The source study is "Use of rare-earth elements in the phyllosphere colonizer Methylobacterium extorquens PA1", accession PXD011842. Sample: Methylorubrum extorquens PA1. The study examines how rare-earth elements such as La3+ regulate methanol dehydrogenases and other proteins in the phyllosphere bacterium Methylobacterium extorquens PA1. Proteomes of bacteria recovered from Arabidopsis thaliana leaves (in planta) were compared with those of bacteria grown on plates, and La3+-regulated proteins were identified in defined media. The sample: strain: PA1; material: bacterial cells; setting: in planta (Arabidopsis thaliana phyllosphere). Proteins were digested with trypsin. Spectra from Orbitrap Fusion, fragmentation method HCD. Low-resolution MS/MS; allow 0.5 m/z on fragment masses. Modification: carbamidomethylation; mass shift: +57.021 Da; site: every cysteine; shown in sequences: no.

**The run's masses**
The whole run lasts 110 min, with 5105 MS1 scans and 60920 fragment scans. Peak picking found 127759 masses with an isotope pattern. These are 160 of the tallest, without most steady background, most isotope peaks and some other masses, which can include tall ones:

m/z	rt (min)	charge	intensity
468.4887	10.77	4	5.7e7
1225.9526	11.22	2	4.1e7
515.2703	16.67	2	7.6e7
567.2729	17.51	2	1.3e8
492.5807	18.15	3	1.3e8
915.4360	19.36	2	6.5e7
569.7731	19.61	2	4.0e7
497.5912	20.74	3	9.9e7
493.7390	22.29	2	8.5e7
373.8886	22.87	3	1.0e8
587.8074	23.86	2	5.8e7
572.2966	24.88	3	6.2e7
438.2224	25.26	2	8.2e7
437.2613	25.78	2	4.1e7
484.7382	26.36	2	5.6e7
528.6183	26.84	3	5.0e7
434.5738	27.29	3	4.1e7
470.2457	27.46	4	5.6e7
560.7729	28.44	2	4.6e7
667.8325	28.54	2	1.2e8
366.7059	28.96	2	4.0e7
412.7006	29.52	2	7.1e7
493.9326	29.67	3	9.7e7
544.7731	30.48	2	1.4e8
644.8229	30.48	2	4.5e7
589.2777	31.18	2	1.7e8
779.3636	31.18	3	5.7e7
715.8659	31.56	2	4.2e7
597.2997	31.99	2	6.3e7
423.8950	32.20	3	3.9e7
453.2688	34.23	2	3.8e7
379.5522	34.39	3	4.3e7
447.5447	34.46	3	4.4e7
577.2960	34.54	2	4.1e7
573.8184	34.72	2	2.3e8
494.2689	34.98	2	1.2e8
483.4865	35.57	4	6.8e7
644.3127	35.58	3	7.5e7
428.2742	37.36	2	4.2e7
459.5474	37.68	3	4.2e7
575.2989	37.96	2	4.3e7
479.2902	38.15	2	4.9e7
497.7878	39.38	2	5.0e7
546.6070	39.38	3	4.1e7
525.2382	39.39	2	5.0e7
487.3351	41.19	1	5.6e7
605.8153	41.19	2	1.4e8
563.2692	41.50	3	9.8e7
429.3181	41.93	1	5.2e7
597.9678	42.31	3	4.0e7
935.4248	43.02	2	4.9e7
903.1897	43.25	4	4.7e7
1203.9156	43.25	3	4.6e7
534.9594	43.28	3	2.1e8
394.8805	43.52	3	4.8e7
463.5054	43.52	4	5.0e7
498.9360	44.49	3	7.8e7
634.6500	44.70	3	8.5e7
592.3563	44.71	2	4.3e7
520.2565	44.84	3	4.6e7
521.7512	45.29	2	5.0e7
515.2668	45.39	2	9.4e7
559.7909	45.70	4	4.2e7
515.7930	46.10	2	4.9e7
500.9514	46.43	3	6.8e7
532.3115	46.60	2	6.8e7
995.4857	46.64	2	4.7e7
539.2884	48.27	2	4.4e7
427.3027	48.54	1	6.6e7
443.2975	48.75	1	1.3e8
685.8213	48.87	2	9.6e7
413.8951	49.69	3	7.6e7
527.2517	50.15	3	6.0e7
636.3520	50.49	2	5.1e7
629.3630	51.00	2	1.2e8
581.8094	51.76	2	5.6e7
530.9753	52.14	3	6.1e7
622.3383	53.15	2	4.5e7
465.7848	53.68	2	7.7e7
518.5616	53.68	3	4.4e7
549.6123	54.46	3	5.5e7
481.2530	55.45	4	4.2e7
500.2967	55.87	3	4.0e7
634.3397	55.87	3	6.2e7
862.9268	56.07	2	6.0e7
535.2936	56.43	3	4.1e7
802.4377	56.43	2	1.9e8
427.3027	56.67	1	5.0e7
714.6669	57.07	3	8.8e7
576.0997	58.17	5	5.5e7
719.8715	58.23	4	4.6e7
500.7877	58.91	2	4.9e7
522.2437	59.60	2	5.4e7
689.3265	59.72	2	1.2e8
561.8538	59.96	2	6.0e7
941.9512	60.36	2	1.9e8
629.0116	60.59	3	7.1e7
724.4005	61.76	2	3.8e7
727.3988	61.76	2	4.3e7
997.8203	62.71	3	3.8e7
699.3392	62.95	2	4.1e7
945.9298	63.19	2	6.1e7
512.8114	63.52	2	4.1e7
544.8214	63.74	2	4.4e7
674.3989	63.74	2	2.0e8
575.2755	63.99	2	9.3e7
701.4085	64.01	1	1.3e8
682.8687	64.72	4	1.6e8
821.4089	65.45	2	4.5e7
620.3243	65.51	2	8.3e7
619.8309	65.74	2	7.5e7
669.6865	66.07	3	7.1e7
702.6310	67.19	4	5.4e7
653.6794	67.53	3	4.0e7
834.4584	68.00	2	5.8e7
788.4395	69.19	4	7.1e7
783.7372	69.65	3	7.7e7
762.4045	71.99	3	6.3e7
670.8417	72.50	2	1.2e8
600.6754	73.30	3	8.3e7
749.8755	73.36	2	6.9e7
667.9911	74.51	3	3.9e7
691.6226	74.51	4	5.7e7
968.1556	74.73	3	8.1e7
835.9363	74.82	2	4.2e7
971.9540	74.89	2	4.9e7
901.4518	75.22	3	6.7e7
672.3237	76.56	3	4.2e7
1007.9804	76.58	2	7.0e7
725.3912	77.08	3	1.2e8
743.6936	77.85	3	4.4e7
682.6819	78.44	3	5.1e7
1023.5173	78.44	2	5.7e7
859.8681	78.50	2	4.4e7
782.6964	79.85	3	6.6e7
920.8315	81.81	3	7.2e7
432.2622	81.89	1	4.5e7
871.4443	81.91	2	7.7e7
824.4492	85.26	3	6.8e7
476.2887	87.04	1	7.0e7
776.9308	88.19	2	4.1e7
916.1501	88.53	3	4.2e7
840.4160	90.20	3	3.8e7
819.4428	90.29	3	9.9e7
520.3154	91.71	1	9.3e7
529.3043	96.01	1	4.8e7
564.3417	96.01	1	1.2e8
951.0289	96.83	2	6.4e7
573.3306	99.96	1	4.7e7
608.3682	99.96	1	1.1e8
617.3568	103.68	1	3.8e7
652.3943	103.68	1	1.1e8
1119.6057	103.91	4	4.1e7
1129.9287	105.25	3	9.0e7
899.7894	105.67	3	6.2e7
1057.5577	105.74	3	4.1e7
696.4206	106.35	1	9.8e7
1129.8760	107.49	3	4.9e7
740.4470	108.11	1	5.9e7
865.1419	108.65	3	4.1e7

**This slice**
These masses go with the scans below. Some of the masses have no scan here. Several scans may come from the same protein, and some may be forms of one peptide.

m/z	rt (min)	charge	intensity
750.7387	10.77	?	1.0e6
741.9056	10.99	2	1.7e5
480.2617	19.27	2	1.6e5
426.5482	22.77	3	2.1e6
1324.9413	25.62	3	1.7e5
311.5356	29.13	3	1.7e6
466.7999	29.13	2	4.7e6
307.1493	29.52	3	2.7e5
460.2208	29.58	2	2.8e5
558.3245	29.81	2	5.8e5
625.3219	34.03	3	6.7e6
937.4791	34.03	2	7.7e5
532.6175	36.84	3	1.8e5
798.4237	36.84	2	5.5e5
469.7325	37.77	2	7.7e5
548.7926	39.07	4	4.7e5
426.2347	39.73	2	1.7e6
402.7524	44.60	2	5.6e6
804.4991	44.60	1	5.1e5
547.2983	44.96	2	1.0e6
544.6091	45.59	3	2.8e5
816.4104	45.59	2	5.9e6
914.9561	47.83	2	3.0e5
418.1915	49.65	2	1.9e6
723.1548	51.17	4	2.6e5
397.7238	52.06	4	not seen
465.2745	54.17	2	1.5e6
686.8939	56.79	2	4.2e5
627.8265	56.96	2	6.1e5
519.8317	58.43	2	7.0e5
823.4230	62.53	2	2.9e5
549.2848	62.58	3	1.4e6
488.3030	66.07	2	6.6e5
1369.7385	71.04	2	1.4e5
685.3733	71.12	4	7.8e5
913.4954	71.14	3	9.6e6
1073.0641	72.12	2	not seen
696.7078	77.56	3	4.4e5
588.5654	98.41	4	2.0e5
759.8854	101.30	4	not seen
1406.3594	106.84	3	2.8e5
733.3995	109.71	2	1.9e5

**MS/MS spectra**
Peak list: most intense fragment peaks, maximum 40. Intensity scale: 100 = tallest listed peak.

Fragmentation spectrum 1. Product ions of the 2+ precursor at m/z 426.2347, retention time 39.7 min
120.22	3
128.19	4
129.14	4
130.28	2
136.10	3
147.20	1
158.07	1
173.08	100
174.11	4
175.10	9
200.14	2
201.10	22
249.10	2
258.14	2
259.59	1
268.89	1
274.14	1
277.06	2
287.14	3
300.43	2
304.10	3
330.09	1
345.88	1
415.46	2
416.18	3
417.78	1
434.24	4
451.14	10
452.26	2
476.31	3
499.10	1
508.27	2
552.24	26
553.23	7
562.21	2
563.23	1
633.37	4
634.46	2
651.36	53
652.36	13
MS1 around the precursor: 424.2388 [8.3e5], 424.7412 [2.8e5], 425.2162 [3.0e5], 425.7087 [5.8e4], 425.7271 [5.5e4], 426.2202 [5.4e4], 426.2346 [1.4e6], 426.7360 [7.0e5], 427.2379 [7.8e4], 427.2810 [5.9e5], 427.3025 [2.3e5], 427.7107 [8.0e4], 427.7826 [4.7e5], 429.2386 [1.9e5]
Peak assignments:
y1	175.10
y2	304.10
y3	451.14
y4	552.24
y5	651.36
b2	201.10
y2-NH3	287.14
y3-NH3	434.24
y5-H2O	633.37
a2	173.08
y3 M+1	452.26
y4 M+1	553.23
y5-H2O M+1	634.46
y5 M+1	652.36
Likeliest peptide: SIVTFER (0.98)
Source protein: Lipocalin-like domain-containing protein (BK022_06080, A0A1S1P6X5, Methylorubrum extorquens)

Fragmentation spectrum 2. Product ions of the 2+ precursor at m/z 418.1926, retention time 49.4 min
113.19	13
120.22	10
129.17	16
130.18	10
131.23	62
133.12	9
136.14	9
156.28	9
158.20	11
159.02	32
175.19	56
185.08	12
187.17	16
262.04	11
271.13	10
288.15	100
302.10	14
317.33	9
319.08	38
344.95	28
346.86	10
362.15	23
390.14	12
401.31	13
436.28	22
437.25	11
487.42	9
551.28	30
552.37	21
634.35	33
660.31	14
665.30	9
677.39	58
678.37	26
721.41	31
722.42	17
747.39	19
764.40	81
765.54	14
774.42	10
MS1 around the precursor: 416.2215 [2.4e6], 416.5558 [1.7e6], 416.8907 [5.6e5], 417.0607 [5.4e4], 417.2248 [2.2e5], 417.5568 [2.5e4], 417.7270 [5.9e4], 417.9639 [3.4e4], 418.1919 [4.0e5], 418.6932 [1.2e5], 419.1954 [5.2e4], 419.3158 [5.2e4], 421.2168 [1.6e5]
Peak assignments: -
Likeliest peptide: no confident match

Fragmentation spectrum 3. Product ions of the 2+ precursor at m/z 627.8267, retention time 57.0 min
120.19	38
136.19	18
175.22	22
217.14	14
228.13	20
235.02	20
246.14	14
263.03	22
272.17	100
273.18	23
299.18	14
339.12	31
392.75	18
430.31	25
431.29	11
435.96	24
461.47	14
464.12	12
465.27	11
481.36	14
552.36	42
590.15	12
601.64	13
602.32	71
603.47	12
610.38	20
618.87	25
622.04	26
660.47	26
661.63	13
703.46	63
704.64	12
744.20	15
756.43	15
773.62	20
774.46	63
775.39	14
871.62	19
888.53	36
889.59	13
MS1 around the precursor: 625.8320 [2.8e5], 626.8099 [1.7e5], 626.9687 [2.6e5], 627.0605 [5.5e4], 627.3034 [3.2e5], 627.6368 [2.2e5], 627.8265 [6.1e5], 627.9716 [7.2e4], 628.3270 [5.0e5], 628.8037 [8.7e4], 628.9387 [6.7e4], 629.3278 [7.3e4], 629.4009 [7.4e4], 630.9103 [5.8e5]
Peak assignments:
y1	175.22
y2	246.14
y4	430.31
y6	602.32
y7	703.46
y8	774.46
y9	888.53
b5	481.36
b6	552.36
y2-H2O	228.13
y8-H2O	756.43
precursor-H2O^2	618.87
y6 M+1	603.47
y7 M+1	704.64
y8 M+1	775.39
y9 M+1	889.59
Likeliest peptide: [-17.0265]-QAALNATGDAIAR (0.99)
Source protein: Acetyl-coenzyme A carboxylase carboxyl transferase subunit alpha (accA, A0A1S1P006, Methylorubrum extorquens)

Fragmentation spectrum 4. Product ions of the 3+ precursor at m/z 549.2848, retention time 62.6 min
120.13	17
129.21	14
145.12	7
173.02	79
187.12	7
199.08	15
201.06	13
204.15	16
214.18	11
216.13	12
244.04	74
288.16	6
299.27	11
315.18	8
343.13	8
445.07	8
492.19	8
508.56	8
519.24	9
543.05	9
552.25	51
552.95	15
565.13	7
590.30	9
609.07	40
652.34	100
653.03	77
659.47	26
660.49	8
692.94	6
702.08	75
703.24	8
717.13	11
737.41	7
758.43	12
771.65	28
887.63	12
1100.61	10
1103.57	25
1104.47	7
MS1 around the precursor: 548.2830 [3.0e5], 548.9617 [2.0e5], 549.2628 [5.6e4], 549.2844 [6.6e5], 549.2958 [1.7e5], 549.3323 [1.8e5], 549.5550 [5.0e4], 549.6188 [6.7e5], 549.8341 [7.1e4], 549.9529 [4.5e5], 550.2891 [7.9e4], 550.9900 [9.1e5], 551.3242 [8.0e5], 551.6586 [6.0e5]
Peak assignments:
y2	204.15
y6	659.47
y7	758.43
y8	887.63
y10	1103.57
y10^2	552.25
y11^2	609.07
y12^2	652.34
y13^2	702.08
y14^2	737.41
y14^3	492.19
b2	173.02
b3	244.04
b4	343.13
b9^2	445.07
y2-NH3	187.12
y13-H2O^2	692.94
a2	145.12
a3	216.13
y3-H2O or a4	315.18
y6 M+1	660.49
y10 M+1	1104.47
Likeliest peptide: DGAVSISEEVGRLEGK (0.99)
Source protein: Acetyl-coenzyme A carboxylase carboxyl transferase subunit alpha (accA, A0A1S1P006, Methylorubrum extorquens)

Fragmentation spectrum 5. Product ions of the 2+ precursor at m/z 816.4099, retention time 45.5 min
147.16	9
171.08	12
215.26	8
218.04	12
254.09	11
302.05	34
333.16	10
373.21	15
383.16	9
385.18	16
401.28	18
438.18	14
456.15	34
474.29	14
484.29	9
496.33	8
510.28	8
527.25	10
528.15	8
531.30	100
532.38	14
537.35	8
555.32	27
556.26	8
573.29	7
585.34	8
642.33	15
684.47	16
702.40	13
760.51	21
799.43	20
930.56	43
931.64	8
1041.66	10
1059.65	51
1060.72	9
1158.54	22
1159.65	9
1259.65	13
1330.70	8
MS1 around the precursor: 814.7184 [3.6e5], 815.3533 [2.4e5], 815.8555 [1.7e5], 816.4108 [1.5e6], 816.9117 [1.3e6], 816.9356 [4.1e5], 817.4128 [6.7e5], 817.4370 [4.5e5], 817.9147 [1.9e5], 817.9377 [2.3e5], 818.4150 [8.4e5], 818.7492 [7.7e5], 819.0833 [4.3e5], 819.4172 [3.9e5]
Peak assignments:
y1	147.16
y2	218.04
y3	333.16
y5	531.30
y7	760.51
y9	930.56
y10	1059.65
y11	1158.54
y12	1259.65
y13	1330.70
b3	302.05
b4	373.21
b5	474.29
b6	573.29
b7	702.40
y6-NH3	642.33
y8-H2O	799.43
b5-H2O	456.15
b6-H2O	555.32
b7-H2O	684.47
y5 M+1	532.38
b6-H2O M+1	556.26
y9 M+1	931.64
y10 M+1	1060.72
y11 M+1	1159.65
Likeliest peptide: SDVATVELGTQPTDAK (0.99)
Source protein: Probable periplasmic serine endoprotease DegP-like (degP, A0A1P8QMN7, Methylorubrum extorquens)

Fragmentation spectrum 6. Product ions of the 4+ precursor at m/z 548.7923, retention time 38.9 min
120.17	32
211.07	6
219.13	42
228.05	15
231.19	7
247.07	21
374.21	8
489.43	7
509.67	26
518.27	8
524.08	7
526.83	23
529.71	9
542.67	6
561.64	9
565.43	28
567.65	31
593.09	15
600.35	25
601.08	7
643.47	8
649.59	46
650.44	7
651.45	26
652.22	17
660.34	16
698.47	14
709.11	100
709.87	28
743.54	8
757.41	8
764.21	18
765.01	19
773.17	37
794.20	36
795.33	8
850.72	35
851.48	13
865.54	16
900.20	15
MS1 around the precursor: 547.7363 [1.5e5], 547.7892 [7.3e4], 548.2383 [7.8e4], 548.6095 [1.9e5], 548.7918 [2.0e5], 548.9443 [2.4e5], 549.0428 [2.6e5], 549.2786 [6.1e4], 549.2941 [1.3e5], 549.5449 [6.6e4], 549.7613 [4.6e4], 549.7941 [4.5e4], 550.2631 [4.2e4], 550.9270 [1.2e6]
Peak assignments:
y3	374.21
y8	900.20
y10^2	593.09
y13^2	743.54
y14^2	794.20
y14^3	529.71
y15^2	850.72
y15^3	567.65
y16^3	600.35
y18^3	698.47
b2	247.07
b7	764.21
a2	219.13
imm(F)	120.17
Likeliest peptide: VFFVLTGEDRKPAKDDAQR (0.99)
Source protein: Lipocalin-like domain-containing protein (BK022_06080, A0A1S1P6X5, Methylorubrum extorquens)

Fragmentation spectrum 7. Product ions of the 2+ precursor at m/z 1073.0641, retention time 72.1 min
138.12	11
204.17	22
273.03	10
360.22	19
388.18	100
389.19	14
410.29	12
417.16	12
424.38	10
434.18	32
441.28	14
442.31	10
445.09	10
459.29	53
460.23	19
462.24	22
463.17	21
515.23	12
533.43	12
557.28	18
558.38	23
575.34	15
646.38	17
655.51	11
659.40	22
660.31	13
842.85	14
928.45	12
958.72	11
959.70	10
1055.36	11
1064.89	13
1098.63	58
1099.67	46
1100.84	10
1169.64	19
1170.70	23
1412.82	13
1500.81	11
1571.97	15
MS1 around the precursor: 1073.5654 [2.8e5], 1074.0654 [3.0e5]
Peak assignments:
y2	204.17
y4	388.18
y5	459.29
y6	558.38
y7	659.40
y12	1098.63
y13	1169.64
y16	1412.82
b5	462.24
b6	575.34
b7	646.38
y5-H2O	441.28
b6-H2O	557.28
a5	434.18
precursor-NH3^2	1064.89
y4 M+1	389.19
y5 M+1	460.23
y12 M+1	1099.67
Likeliest peptide: GFSGLIASGSVAPGDAVTVAPSGK (0.90)
Source protein: Sulfate adenylyltransferase subunit 1 (cysN, A9W4X1, Methylorubrum extorquens)

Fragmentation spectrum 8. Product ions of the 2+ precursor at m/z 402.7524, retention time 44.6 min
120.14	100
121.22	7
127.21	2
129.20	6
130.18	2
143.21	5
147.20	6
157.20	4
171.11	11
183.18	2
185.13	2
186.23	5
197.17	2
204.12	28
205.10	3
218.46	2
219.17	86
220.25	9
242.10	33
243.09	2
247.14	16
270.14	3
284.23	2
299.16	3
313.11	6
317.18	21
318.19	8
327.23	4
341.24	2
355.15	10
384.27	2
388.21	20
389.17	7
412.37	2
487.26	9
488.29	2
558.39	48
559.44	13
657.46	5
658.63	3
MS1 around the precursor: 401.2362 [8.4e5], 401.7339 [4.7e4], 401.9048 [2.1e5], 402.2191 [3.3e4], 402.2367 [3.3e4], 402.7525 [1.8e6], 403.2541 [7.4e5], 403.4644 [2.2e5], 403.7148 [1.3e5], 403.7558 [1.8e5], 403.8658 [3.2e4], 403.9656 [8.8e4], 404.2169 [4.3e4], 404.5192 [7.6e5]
Peak assignments:
y1	147.20
y2	204.12
y3	317.18
y4	388.21
y5	487.26
y6	558.39
y7	657.46
b2	247.14
b3	318.19
b5	488.29
y3-H2O	299.16
a2	219.17
y4 M+1	389.17
y6 M+1	559.44
Likeliest peptide: FVAVALGK (0.99)
Source protein: Probable periplasmic serine endoprotease DegP-like (degP, A0A1P8QMN7, Methylorubrum extorquens)

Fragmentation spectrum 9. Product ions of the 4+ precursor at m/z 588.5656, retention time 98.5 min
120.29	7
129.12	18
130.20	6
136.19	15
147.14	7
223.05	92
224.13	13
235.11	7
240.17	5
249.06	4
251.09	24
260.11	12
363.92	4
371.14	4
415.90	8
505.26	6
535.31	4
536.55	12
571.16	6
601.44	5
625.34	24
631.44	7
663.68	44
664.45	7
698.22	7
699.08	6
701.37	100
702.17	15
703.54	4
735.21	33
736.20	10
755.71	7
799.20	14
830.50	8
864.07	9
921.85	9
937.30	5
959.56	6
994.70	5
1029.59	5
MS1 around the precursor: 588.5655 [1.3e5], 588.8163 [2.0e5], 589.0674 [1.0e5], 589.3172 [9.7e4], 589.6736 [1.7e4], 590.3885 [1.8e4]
Peak assignments:
y1	147.14
y2	260.11
y7	830.50
y7^2	415.90
y8	959.56
y10^2	601.44
y13^2	735.21
y14^2	799.20
y16^2	937.30
y16^3	625.34
y17^2	994.70
y17^3	663.68
y18^3	701.37
b2	251.09
b4^2	240.17
y1-H2O	129.12
a2	223.05
imm(Y)	136.19
Likeliest peptide: SYLDFEKPVAELEAKLEELK (0.99)
Source protein: Acetyl-coenzyme A carboxylase carboxyl transferase subunit alpha (accA, A0A1S1P006, Methylorubrum extorquens)

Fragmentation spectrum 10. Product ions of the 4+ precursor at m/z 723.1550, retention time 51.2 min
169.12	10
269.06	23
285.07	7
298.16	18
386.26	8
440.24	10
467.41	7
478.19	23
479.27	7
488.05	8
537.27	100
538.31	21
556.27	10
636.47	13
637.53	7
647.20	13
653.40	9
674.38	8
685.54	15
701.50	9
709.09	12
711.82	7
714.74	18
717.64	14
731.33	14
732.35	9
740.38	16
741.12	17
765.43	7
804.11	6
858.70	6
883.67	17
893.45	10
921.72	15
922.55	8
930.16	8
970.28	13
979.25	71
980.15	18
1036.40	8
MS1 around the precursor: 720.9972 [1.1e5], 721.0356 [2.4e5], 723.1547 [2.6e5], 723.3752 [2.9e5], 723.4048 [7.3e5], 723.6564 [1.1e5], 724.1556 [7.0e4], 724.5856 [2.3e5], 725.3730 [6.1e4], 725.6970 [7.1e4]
Peak assignments:
y4	440.24
y5	537.27
y5^2	269.06
y6	636.47
y7	765.43
y9^2	467.41
y26^3	883.67
b6	653.40
b14^2	740.38
b18^2	921.72
b19^2	979.25
b20^3	685.54
b14-H2O^2	731.33
b19-H2O^2	970.28
y5 M+1	538.31
Likeliest peptide: QLQVALKRPSSAVTPPPADPAEVPPPAR (0.90)
Source protein: Flagellar biosynthesis protein FliO (KEC54_14715, A0AAX3W8U3, Methylorubrum extorquens)

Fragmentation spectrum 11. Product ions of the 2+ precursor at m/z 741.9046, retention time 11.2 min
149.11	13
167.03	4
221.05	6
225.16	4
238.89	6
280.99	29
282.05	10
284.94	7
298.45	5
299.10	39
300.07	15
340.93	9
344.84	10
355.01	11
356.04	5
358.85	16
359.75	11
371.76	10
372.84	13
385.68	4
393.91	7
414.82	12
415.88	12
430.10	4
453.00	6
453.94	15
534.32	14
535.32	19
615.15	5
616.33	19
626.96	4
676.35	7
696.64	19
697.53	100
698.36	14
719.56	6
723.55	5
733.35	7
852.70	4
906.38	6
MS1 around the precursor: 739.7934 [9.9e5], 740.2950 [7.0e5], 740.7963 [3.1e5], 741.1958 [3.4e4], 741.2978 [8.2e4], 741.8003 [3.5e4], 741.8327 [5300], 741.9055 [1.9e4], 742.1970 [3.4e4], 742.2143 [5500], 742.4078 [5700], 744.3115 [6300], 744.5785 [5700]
Peak assignments: -
Likeliest peptide: no reliable match

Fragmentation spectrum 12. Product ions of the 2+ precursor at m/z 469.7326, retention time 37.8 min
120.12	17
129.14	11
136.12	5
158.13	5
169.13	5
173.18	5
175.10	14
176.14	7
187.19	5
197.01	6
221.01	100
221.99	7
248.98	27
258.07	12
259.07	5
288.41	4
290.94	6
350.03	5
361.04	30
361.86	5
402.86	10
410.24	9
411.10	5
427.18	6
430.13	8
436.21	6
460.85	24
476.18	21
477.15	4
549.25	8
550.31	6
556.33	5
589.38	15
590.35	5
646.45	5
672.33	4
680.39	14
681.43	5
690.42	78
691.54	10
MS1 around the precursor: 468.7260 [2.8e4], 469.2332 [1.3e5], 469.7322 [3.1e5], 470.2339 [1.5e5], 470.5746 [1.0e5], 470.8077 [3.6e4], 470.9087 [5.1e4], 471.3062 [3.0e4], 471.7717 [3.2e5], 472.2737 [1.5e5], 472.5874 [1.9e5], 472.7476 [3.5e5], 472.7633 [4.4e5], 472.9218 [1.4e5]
Peak assignments:
y1	175.10
y3	361.04
y4	476.18
y5	589.38
y6	690.42
b2	248.98
b3	350.03
y1-NH3	158.13
y6-H2O	672.33
y7-H2O^2	410.24
a2	221.01
precursor-H2O^2	460.85
imm(F)	120.12
y3 M+1	361.86
y4 M+1	477.15
y5 M+1	590.35
y6 M+1	691.54
Likeliest peptide: TFTLDGER (0.99)
Source protein: Lipocalin-like domain-containing protein (BK022_06080, A0A1S1P6X5, Methylorubrum extorquens)

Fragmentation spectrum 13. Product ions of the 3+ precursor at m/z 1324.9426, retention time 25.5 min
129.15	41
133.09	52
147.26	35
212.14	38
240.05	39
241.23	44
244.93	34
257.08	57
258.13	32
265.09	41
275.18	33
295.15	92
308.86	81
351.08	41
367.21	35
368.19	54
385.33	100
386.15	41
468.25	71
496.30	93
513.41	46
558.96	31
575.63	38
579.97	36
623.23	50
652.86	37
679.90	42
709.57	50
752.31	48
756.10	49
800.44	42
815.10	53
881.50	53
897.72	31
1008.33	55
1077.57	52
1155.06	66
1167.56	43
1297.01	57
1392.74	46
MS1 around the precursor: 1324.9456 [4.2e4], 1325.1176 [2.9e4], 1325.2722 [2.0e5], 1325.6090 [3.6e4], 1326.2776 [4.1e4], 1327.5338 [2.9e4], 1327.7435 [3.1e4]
Peak assignments: -
Likeliest peptide: none found

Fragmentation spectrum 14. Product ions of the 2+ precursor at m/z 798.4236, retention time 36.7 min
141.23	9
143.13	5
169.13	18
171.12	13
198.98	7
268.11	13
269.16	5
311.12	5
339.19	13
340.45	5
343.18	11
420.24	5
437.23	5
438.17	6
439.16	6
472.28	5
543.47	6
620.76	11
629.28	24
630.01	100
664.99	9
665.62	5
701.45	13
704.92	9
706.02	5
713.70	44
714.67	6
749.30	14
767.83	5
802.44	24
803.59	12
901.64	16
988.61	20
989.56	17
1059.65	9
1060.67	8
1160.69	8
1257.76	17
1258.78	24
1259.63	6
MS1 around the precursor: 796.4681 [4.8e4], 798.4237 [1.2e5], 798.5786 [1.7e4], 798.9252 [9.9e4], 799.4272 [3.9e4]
Peak assignments:
y3	343.18
y4	472.28
y5	543.47
y7	701.45
y8	802.44
y9	901.64
y10	988.61
y11	1059.65
y12	1160.69
y13	1257.76
y13^2	629.28
y14^2	664.99
y15^2	713.70
y16^2	749.30
b2	171.12
b3	268.11
b4	339.19
a2	143.13
a4	311.12
y8 M+1	803.59
Likeliest peptide: VAPAPTASVTASAEPAR (0.99)
Source protein: Sulfate adenylyltransferase subunit 1 (cysN, A9W4X1, Methylorubrum extorquens)

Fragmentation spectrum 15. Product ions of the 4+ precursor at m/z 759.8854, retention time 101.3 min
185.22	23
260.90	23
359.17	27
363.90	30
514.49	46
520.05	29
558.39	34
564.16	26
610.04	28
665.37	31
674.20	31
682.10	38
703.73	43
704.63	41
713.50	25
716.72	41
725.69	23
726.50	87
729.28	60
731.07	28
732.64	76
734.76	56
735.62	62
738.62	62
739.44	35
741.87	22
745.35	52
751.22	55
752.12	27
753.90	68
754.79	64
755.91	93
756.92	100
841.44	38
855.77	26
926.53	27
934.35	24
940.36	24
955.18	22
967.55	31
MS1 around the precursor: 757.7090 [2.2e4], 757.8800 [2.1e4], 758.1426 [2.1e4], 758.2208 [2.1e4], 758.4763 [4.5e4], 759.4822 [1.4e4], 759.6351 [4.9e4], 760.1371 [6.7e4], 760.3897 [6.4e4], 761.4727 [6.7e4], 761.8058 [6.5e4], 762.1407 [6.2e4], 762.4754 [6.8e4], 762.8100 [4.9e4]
Peak assignments:
y6	514.49
y8	726.50
y8^2	363.90
y9	841.44
y10	940.36
y16^2	756.92
y20-H2O^2	955.18
Likeliest peptide: LGLSLAPASEIGLGDEGVAVMDVDPDGPAAAK with an M+1 precursor (0.30); else LGLSLAPASELGLGDEGVAVMDVDPDGPAAAK with an M+1 precursor (0.30); else something unlisted (0.40)
Mass alone cannot separate the I and L versions.
Source protein: Probable periplasmic serine endoprotease DegP-like (degP, A0A1P8QMN7, Methylorubrum extorquens), if the peptide is right

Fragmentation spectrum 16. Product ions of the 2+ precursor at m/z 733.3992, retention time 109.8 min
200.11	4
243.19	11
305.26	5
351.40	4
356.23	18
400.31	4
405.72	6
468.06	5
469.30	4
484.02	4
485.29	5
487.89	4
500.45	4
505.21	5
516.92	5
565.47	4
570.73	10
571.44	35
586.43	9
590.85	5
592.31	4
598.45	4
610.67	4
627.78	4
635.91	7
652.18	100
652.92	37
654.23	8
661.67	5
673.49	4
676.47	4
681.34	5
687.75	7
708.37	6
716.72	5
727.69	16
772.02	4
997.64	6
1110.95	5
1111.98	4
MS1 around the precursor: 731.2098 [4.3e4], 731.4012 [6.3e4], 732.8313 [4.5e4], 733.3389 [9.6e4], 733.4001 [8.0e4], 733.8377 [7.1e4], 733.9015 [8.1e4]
Peak assignments:
y3	305.26
y6	654.23
y9	997.64
y12^2	676.47
b2	243.19
b3	356.23
b4	469.30
b5	598.45
b6-H2O	681.34
Likeliest peptide: [+43.0058]-AQLLETLVSYTGK (0.90)
Source protein: Lipocalin-like domain-containing protein (BK022_06080, A0A1S1P6X5, Methylorubrum extorquens)

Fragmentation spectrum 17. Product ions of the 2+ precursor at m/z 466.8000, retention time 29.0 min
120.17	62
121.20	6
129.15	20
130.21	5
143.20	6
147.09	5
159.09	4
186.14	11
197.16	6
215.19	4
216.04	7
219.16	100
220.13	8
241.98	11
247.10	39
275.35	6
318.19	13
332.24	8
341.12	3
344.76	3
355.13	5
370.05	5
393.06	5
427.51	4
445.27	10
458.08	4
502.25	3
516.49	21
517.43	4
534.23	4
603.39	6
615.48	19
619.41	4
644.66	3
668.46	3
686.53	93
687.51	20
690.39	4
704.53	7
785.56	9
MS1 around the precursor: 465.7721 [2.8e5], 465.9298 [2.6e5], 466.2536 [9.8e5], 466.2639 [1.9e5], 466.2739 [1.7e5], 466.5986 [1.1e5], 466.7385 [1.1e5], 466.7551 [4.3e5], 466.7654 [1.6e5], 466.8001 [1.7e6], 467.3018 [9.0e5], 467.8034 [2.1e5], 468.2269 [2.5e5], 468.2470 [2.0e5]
Relative to scan 8, the neutral mass is about 128.10 Da heavier. The peaks in common include scan 8's b2, b3 and y1. Moved by the same mass: that scan's y2 to 332.24 (y3 here), y3 to 445.27 (y4 here), y4 to 516.49 (y5 here), y5 to 615.48 (y6 here), y6 to 686.53 (y7 here).
Peak assignments:
y1	147.09
y2	275.35
y3	332.24
y4	445.27
y5	516.49
y6	615.48
y7	686.53
y8	785.56
b2	247.10
b3	318.19
y1-H2O	129.15
y7-H2O	668.46
a2	219.16
y5 M+1	517.43
y7 M+1	687.51
Likeliest peptide: FVAVALGKK (0.99)
Source protein: Probable periplasmic serine endoprotease DegP-like (degP, A0A1P8QMN7, Methylorubrum extorquens)

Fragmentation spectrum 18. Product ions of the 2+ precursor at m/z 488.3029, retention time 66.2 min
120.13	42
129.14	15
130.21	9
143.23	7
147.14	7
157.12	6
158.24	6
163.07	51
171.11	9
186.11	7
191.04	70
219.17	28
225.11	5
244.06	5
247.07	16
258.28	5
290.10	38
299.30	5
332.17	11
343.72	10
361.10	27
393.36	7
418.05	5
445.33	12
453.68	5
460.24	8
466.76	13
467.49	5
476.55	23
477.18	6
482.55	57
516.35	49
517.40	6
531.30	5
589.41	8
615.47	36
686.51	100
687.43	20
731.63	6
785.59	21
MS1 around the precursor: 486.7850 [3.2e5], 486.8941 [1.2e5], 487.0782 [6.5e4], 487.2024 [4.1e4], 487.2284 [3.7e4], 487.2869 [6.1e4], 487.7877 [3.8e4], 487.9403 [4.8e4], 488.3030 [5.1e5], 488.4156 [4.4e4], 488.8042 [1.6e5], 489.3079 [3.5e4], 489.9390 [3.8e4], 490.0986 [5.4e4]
Relative to scan 17, this peptide measures about 43.01 Da heavier. The peaks in common include scan 17's y1, y3, y4, y5, y6, y7 and y8. Moved by the same mass: scan 17's b2 to 290.10, b3 to 361.10.
Peak assignments:
y1	147.14
y3	332.17
y4	445.33
y5	516.35
y6	615.47
y7	686.51
y7^2	343.72
y8	785.59
y8^2	393.36
b1	191.04
b2	290.10
b3	361.10
b4	460.24
b5	531.30
y1-H2O	129.14
a1	163.07
imm(F)	120.13
y5 M+1	517.40
y7 M+1	687.43
Likeliest peptide: [+43.0058]-FVAVALGKK (0.90)
Source protein: Probable periplasmic serine endoprotease DegP-like (degP, A0A1P8QMN7, Methylorubrum extorquens)

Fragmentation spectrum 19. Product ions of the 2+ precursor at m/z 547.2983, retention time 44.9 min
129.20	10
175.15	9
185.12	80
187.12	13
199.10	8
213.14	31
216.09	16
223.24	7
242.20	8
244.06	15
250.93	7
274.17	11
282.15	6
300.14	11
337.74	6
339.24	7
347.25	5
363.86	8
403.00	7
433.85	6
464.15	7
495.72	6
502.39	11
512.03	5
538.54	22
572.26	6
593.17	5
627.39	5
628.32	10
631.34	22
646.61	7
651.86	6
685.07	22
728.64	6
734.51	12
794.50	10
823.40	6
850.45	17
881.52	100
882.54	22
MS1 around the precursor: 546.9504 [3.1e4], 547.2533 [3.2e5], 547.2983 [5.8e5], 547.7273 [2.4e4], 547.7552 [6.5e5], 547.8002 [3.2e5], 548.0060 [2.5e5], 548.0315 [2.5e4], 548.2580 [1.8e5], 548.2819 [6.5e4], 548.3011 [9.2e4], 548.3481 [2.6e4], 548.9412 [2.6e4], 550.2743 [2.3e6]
Peak assignments:
y1	175.15
y2	274.17
y4	502.39
y5	631.34
y6	794.50
y7	881.52
b2	213.14
b3	300.14
b3-H2O	282.15
a2	185.12
precursor-H2O^2	538.54
y7 M+1	882.54
Likeliest peptide: LVSYEVEVR (0.99)
Source protein: Lipocalin-like domain-containing protein (BK022_06080, A0A1S1P6X5, Methylorubrum extorquens)

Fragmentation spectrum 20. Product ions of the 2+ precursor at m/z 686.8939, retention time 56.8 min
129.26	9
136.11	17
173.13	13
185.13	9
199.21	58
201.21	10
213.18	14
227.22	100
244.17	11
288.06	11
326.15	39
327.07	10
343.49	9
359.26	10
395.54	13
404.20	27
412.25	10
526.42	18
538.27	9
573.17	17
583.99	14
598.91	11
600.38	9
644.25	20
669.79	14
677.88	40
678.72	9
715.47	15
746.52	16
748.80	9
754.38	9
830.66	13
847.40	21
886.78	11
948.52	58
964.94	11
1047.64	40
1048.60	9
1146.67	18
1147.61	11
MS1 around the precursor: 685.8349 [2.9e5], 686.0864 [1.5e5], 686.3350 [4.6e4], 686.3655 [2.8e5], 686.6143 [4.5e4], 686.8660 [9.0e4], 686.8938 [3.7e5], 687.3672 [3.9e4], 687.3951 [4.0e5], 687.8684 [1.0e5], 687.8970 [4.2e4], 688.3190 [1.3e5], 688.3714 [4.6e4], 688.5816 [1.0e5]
Peak assignments:
y3	404.20
y6	746.52
y7	847.40
y8	948.52
y9	1047.64
y10	1146.67
b2	227.22
b3	326.15
b5	526.42
a2	199.21
precursor-H2O^2	677.88
y9 M+1	1048.60
y10 M+1	1147.61
Likeliest peptide: LLVVTTNLDTQR (0.99)
Source protein: Patatin-like phospholipase (TK0001_0911, A0A2N9AJL7, Methylorubrum extorquens)

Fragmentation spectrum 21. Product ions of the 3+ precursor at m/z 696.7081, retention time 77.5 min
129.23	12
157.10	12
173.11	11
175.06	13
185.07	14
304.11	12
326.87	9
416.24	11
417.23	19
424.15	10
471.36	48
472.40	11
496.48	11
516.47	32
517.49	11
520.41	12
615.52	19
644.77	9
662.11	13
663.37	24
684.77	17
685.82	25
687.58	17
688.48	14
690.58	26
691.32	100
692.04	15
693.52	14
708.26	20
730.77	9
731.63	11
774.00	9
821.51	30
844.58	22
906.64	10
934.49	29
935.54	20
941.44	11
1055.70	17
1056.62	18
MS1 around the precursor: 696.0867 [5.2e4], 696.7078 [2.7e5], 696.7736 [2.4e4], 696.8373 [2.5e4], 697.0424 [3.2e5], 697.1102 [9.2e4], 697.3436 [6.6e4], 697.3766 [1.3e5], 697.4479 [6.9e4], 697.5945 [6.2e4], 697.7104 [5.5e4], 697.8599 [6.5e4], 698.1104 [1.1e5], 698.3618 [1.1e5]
Peak assignments:
y1	175.06
y2	304.11
y3	417.23
y4	516.47
y5	615.52
y7	844.58
y8	941.44
y8^2	471.36
y10	1055.70
b6	708.26
b7	821.51
b8	934.49
y1-H2O	157.10
b8 M+1	935.54
Likeliest peptide: DNVEHLLLVGGPNDVVIER (0.99)
Source protein: Flagellar biosynthesis protein FliO (KEC54_14715, A0AAX3W8U3, Methylorubrum extorquens)

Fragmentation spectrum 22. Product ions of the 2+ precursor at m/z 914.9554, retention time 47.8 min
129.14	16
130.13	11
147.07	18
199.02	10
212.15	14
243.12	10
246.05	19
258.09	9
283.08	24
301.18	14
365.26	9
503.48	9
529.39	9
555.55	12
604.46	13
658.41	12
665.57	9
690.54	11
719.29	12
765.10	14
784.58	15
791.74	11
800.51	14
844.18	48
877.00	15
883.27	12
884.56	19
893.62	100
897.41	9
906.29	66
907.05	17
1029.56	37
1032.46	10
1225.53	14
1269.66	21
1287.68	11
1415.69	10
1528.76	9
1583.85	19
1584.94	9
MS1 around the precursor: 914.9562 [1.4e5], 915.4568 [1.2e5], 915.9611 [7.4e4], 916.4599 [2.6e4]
Peak assignments:
y2	246.05
y8	800.51
y9	897.41
y13	1225.53
b6	604.46
b11	1029.56
b17	1583.85
b14-NH3	1269.66
precursor-H2O^2	906.29
b17 M+1	1584.94
Likeliest peptide: MSRTGALSAGPEAGPAEAR (0.60); else something unlisted (0.40)
Source protein: Uncharacterized protein (KEC54_20590, A0AAX3WBG7, Methylorubrum extorquens), if the peptide is right

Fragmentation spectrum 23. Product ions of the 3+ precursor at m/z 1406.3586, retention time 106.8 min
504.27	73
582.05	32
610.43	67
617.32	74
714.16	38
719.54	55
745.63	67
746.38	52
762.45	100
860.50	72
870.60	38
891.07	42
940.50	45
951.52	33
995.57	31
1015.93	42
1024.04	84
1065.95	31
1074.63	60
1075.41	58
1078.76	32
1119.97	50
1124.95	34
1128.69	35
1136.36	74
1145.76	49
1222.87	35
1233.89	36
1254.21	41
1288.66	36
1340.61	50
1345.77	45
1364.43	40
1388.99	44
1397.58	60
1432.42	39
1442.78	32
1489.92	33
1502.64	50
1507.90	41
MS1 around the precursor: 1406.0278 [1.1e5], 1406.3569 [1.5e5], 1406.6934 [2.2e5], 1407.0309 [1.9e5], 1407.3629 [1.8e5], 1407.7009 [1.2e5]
Peak assignments: -
Likeliest peptide: not identified

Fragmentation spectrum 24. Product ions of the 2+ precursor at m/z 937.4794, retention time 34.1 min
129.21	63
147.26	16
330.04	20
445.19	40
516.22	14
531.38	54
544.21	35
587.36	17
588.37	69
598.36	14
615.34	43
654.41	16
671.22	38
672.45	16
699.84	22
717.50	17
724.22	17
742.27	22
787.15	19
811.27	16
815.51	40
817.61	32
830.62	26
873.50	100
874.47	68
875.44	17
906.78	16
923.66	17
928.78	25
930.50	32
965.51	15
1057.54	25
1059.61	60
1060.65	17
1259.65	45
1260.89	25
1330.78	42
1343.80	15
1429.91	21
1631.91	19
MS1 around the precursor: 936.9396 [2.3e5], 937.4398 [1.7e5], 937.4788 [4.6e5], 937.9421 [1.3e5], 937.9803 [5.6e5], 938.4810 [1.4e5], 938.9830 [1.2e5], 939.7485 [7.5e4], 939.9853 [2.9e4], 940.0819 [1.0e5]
Against scan 5, the neutral mass is about 242.14 Da heavier. The peaks in common include that scan's y1, y5, y9, y10, y12 and y13. Shifted by that mass: that scan's b3 to 544.21 (b6 here), b4 to 615.34 (b7 here), b6 to 815.51 (b9 here).
Peak assignments:
y1	147.26
y5	531.38
y8	817.61
y9	930.50
y10	1059.61
y12	1259.65
y13	1330.78
y14	1429.91
y16	1631.91
b4	330.04
b5	445.19
b6	544.21
b7	615.34
b9	815.51
b11	1057.54
b14	1343.80
y1-H2O	129.21
b7-NH3	598.36
a6	516.22
a7	587.36
precursor-H2O^2	928.78
y10 M+1	1060.65
Likeliest peptide: GGKSDVATVELGTQPTDAK (0.99)
Source protein: Probable periplasmic serine endoprotease DegP-like (degP, A0A1P8QMN7, Methylorubrum extorquens)

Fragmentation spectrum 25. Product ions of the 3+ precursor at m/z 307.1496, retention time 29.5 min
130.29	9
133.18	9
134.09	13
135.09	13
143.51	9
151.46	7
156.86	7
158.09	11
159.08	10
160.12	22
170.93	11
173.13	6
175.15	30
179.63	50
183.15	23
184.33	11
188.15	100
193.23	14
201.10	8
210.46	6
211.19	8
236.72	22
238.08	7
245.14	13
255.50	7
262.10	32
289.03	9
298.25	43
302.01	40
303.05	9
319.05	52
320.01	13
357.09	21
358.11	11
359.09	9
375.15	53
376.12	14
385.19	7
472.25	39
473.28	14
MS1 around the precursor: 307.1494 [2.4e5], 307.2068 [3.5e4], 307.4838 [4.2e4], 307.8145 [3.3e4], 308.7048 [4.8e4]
Peak assignments:
y1	175.15
y2	262.10
y3	319.05
y1-NH3	158.09
Likeliest peptide: NDRSAGGSR (0.85); else something unlisted (0.15)
Source protein: Penicillin-binding protein, 1A family (Mchl_5243, B7KVS0, Methylorubrum extorquens)

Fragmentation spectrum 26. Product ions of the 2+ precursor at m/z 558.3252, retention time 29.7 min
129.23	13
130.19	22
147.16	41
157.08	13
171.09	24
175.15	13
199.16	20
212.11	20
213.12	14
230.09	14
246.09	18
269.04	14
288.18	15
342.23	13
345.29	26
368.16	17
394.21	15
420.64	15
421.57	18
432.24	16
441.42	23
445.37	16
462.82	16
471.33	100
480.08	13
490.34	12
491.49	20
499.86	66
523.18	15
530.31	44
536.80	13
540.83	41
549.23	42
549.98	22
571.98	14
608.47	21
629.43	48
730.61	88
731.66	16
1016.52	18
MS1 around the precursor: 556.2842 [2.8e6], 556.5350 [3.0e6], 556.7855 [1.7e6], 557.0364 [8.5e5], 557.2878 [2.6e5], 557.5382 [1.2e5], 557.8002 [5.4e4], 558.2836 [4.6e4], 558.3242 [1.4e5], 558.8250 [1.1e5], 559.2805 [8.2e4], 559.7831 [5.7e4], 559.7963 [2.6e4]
Peak assignments:
y1	147.16
y2	246.09
y3	345.29
y5	530.31
y6	629.43
y7	730.61
y10	1016.52
b2	157.08
y1-NH3	130.19
y9-H2O^2	471.33
y10-H2O^2	499.86
b4-H2O	368.16
a3	230.09
a2 or y1-H2O	129.23
precursor-H2O^2	549.23
y7 M+1	731.66
Likeliest peptide: VGTQTVNAVVK (0.99)
Source protein: Sulfate adenylyltransferase subunit 1 (cysN, A9W4X1, Methylorubrum extorquens)

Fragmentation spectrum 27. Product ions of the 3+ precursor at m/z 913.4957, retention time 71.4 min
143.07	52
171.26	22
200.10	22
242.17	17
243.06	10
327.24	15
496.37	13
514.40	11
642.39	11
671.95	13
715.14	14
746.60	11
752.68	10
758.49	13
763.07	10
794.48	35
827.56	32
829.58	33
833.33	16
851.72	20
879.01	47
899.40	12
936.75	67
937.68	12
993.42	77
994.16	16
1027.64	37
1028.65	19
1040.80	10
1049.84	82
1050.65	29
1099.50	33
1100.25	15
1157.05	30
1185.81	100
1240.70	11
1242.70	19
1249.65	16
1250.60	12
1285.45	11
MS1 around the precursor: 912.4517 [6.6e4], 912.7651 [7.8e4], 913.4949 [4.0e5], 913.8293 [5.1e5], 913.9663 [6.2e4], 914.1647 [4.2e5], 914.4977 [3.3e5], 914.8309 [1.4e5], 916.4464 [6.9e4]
Peak assignments:
y9	1027.64
y11	1242.70
y13^2	715.14
y16^2	829.58
y17^2	879.01
y18^2	936.75
y19^2	993.42
y20^2	1049.84
y21^2	1099.50
y22^2	1157.05
y24^2	1249.65
y24^3	833.33
b2	171.26
b3	242.17
y20-H2O^2	1040.80
a2	143.07
y9^2 or a6	514.40
y9 M+1	1028.65
Likeliest peptide: GIAQGDVILDVAGTSVSKPSEVQAQIR (0.90)
Source protein: Probable periplasmic serine endoprotease DegP-like (degP, A0A1P8QMN7, Methylorubrum extorquens)

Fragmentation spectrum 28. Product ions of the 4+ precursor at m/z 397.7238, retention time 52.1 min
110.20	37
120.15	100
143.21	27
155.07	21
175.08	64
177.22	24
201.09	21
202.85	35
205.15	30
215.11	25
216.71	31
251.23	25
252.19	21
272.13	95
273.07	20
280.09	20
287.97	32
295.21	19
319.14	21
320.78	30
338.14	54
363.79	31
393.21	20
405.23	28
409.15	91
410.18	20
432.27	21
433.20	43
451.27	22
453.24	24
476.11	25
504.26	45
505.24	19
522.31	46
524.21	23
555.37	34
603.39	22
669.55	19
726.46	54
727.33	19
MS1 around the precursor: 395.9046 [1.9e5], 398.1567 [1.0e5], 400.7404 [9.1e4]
Peak assignments:
y1	175.08
y2	272.13
y3	409.15
y3^2	205.15
y4	522.31
y6	726.46
y6^2	363.79
b3-H2O	295.21
b4-NH3	433.20
b6-NH3	603.39
b9-H2O^2	451.27
y4-H2O or b5-NH3	504.26
precursor-H2O^4	393.21
imm(H)	110.20
imm(F)	120.15
y3 M+1	410.18
y6 M+1	727.33
Likeliest peptide: QALHAVELGFLHPR (0.99)
Source protein: Pseudouridine synthase (rluD, A0A2N9AWN0, Methylorubrum extorquens)

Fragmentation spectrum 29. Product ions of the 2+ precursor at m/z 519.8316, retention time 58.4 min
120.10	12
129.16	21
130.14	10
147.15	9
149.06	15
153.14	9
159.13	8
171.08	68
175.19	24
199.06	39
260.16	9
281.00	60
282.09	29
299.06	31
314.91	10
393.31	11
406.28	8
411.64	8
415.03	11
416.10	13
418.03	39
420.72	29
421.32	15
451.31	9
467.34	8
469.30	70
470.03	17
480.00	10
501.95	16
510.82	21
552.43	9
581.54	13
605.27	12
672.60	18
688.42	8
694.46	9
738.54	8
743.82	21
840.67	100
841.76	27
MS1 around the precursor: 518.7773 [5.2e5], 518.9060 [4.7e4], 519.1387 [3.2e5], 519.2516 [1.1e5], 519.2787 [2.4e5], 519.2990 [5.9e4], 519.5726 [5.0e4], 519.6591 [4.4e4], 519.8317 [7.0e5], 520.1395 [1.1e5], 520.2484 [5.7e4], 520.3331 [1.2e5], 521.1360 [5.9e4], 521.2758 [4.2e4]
Peak assignments: -
Likeliest peptide: not identified

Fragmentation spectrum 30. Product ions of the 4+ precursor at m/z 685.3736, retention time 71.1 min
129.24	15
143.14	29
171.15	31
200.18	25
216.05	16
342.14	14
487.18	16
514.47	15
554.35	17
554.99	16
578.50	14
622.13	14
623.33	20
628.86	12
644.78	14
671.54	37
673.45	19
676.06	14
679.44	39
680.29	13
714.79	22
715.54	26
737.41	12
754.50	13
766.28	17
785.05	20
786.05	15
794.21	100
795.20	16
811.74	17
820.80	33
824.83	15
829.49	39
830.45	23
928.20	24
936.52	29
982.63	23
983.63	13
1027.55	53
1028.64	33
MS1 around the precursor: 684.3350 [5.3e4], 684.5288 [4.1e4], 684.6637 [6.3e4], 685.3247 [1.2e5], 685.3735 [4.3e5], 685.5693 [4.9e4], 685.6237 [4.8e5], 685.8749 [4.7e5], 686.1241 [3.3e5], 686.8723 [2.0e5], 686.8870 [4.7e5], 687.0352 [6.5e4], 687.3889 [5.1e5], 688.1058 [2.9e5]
The same neutral mass as scan 27, at another charge and at about the same time. The peaks in common include that scan's b2, y9, y16^2 and y18^2.
Peak assignments:
y4	487.18
y9	1027.55
y9^2	514.47
y10^2	578.50
y11^2	622.13
y12^2	671.54
y15^2	794.21
y16^2	829.49
y18^2	936.52
b2	171.15
b8	754.50
b10	982.63
b7-H2O	623.33
b8-NH3	737.41
a2	143.14
a4	342.14
b10 M+1	983.63
y9 M+1	1028.64
Likeliest peptide: GIAQGDVILDVAGTSVSKPSEVQAQIR (0.90)
Source protein: Probable periplasmic serine endoprotease DegP-like (degP, A0A1P8QMN7, Methylorubrum extorquens)

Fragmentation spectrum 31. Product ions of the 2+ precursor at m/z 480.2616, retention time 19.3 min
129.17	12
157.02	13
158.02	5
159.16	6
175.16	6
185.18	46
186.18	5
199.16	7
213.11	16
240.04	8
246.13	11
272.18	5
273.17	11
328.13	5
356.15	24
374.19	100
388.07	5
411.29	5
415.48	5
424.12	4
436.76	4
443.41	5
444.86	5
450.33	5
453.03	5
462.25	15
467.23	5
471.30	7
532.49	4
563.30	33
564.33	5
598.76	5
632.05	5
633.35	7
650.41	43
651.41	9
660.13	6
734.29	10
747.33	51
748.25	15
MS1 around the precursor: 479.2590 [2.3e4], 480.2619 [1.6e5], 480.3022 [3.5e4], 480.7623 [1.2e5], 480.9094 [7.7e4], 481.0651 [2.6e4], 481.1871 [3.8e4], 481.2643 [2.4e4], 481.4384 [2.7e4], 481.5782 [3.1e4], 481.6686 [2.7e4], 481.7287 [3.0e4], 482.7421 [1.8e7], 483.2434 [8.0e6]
Peak assignments:
y1	175.16
y2	246.13
y4	462.25
y5	563.30
y6	650.41
y7	747.33
y7^2	374.19
b2	213.11
y5-H2O^2	273.17
y6-NH3	633.35
a2	185.18
precursor-H2O^2	471.30
y5 M+1	564.33
y6 M+1	651.41
y7 M+1	748.25
Likeliest peptide: LVPSTSEAR (0.99)
Source protein: Tyrosine--tRNA ligase (tyrS, A0AAX3W9T0, Methylorubrum extorquens)

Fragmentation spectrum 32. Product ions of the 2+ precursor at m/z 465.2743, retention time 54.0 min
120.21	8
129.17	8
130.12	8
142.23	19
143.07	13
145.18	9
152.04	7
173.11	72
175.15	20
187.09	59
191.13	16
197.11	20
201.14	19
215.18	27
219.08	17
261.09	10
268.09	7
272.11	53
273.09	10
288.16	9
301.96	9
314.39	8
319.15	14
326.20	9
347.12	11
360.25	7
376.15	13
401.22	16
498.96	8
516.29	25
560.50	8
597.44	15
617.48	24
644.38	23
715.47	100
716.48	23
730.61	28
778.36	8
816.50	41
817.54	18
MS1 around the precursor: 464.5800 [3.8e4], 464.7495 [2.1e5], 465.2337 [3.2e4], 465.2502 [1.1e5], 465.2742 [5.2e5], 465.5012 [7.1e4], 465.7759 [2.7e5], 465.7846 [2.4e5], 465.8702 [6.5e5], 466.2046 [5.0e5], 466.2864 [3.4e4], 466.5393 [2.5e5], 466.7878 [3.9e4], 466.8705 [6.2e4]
Peak assignments:
y1	175.15
y2	288.16
y3	401.22
y4	516.29
y5	644.38
y6	715.47
y7	816.50
b2	215.18
b2-H2O	197.11
b3-H2O	268.09
a2	187.09
y6 M+1	716.48
y7 M+1	817.54
Likeliest peptide: ITAQDLLR (0.99)
Source protein: Acetyl-coenzyme A carboxylase carboxyl transferase subunit alpha (accA, A0A1S1P006, Methylorubrum extorquens)

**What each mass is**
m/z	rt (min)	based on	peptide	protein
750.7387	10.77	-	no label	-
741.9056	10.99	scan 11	no label	-
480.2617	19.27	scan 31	LVPSTSEAR	tyrS
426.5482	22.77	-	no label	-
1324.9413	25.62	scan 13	no label	-
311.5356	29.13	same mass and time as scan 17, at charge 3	FVAVALGKK	degP
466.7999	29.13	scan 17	FVAVALGKK	degP
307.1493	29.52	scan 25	NDRSAGGSR	Penicillin-binding protein, 1A family (B7KVS0)
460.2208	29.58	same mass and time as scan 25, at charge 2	NDRSAGGSR	Penicillin-binding protein, 1A family (B7KVS0)
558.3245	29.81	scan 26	VGTQTVNAVVK	cysN
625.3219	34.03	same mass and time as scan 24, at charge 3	GGKSDVATVELGTQPTDAK	degP
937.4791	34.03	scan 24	GGKSDVATVELGTQPTDAK	degP
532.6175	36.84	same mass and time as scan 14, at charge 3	VAPAPTASVTASAEPAR	cysN
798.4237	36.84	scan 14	VAPAPTASVTASAEPAR	cysN
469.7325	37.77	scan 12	TFTLDGER	Lipocalin-like domain-containing protein (A0A1S1P6X5)
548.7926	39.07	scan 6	VFFVLTGEDRKPAKDDAQR	Lipocalin-like domain-containing protein (A0A1S1P6X5)
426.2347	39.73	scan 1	SIVTFER	Lipocalin-like domain-containing protein (A0A1S1P6X5)
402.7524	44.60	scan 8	FVAVALGK	degP
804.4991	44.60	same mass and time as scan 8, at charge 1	FVAVALGK	degP
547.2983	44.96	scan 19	LVSYEVEVR	Lipocalin-like domain-containing protein (A0A1S1P6X5)
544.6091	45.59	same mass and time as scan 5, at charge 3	SDVATVELGTQPTDAK	degP
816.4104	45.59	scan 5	SDVATVELGTQPTDAK	degP
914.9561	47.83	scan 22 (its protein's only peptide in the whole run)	MSRTGALSAGPEAGPAEAR (uncertain)	Uncharacterized protein (A0AAX3WBG7), if the peptide is right (rests on one peptide)
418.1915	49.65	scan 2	no label	-
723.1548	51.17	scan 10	QLQVALKRPSSAVTPPPADPAEVPPPAR	Flagellar biosynthesis protein FliO (A0AAX3W8U3)
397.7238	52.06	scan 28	QALHAVELGFLHPR	rluD
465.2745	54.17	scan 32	ITAQDLLR	accA
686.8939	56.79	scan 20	LLVVTTNLDTQR	Patatin-like phospholipase (A0A2N9AJL7)
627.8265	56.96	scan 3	[-17.0265]-QAALNATGDAIAR	accA
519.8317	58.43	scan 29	no label	-
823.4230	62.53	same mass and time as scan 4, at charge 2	DGAVSISEEVGRLEGK	accA
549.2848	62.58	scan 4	DGAVSISEEVGRLEGK	accA
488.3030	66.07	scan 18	[+43.0058]-FVAVALGKK	degP
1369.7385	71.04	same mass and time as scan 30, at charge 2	GIAQGDVILDVAGTSVSKPSEVQAQIR	degP
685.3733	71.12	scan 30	GIAQGDVILDVAGTSVSKPSEVQAQIR	degP
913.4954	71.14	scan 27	GIAQGDVILDVAGTSVSKPSEVQAQIR	degP
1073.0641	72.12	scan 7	GFSGLIASGSVAPGDAVTVAPSGK	cysN
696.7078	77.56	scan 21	DNVEHLLLVGGPNDVVIER	Flagellar biosynthesis protein FliO (A0AAX3W8U3)
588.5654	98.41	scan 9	SYLDFEKPVAELEAKLEELK	accA
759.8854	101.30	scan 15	LGLSLAPASEIGLGDEGVAVMDVDPDGPAAAK with an M+1 precursor (only a guess)	degP, if the peptide is right
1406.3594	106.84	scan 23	no label	-
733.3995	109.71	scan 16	[+43.0058]-AQLLETLVSYTGK	Lipocalin-like domain-containing protein (A0A1S1P6X5)

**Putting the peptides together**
- Scans 1, 6, 12, 16 and 19: 5 peptides of Lipocalin-like domain-containing protein (BK022_06080, A0A1S1P6X5, Methylorubrum extorquens). These scans cover residues 17-25, 50-81, 109-116 and 137-143 of its 146 residues.
- Scans 3, 4, 9 and 32: 4 peptides of Acetyl-coenzyme A carboxylase carboxyl transferase subunit alpha (accA, A0A1S1P006, Methylorubrum extorquens). These scans cover residues 6-25, 31-46, 253-260 and 280-292 of its 320 residues.
- Scans 5, 8, 17, 18, 24, 27 and 30: 5 peptides of Probable periplasmic serine endoprotease DegP-like (degP, A0A1P8QMN7, Methylorubrum extorquens). These scans cover residues 379-397, 444-470 and 493-501 of its 503 residues. Scan 15 may belong here too.
- Scans 7, 14 and 26: 3 peptides of Sulfate adenylyltransferase subunit 1 (cysN, A9W4X1, Methylorubrum extorquens). These scans cover residues 258-281, 355-365 and 439-455 of its 469 residues.
- Scans 10 and 21: 2 peptides of Flagellar biosynthesis protein FliO (KEC54_14715, A0AAX3W8U3, Methylorubrum extorquens). These scans cover residues 107-125 and 278-305 of its 439 residues.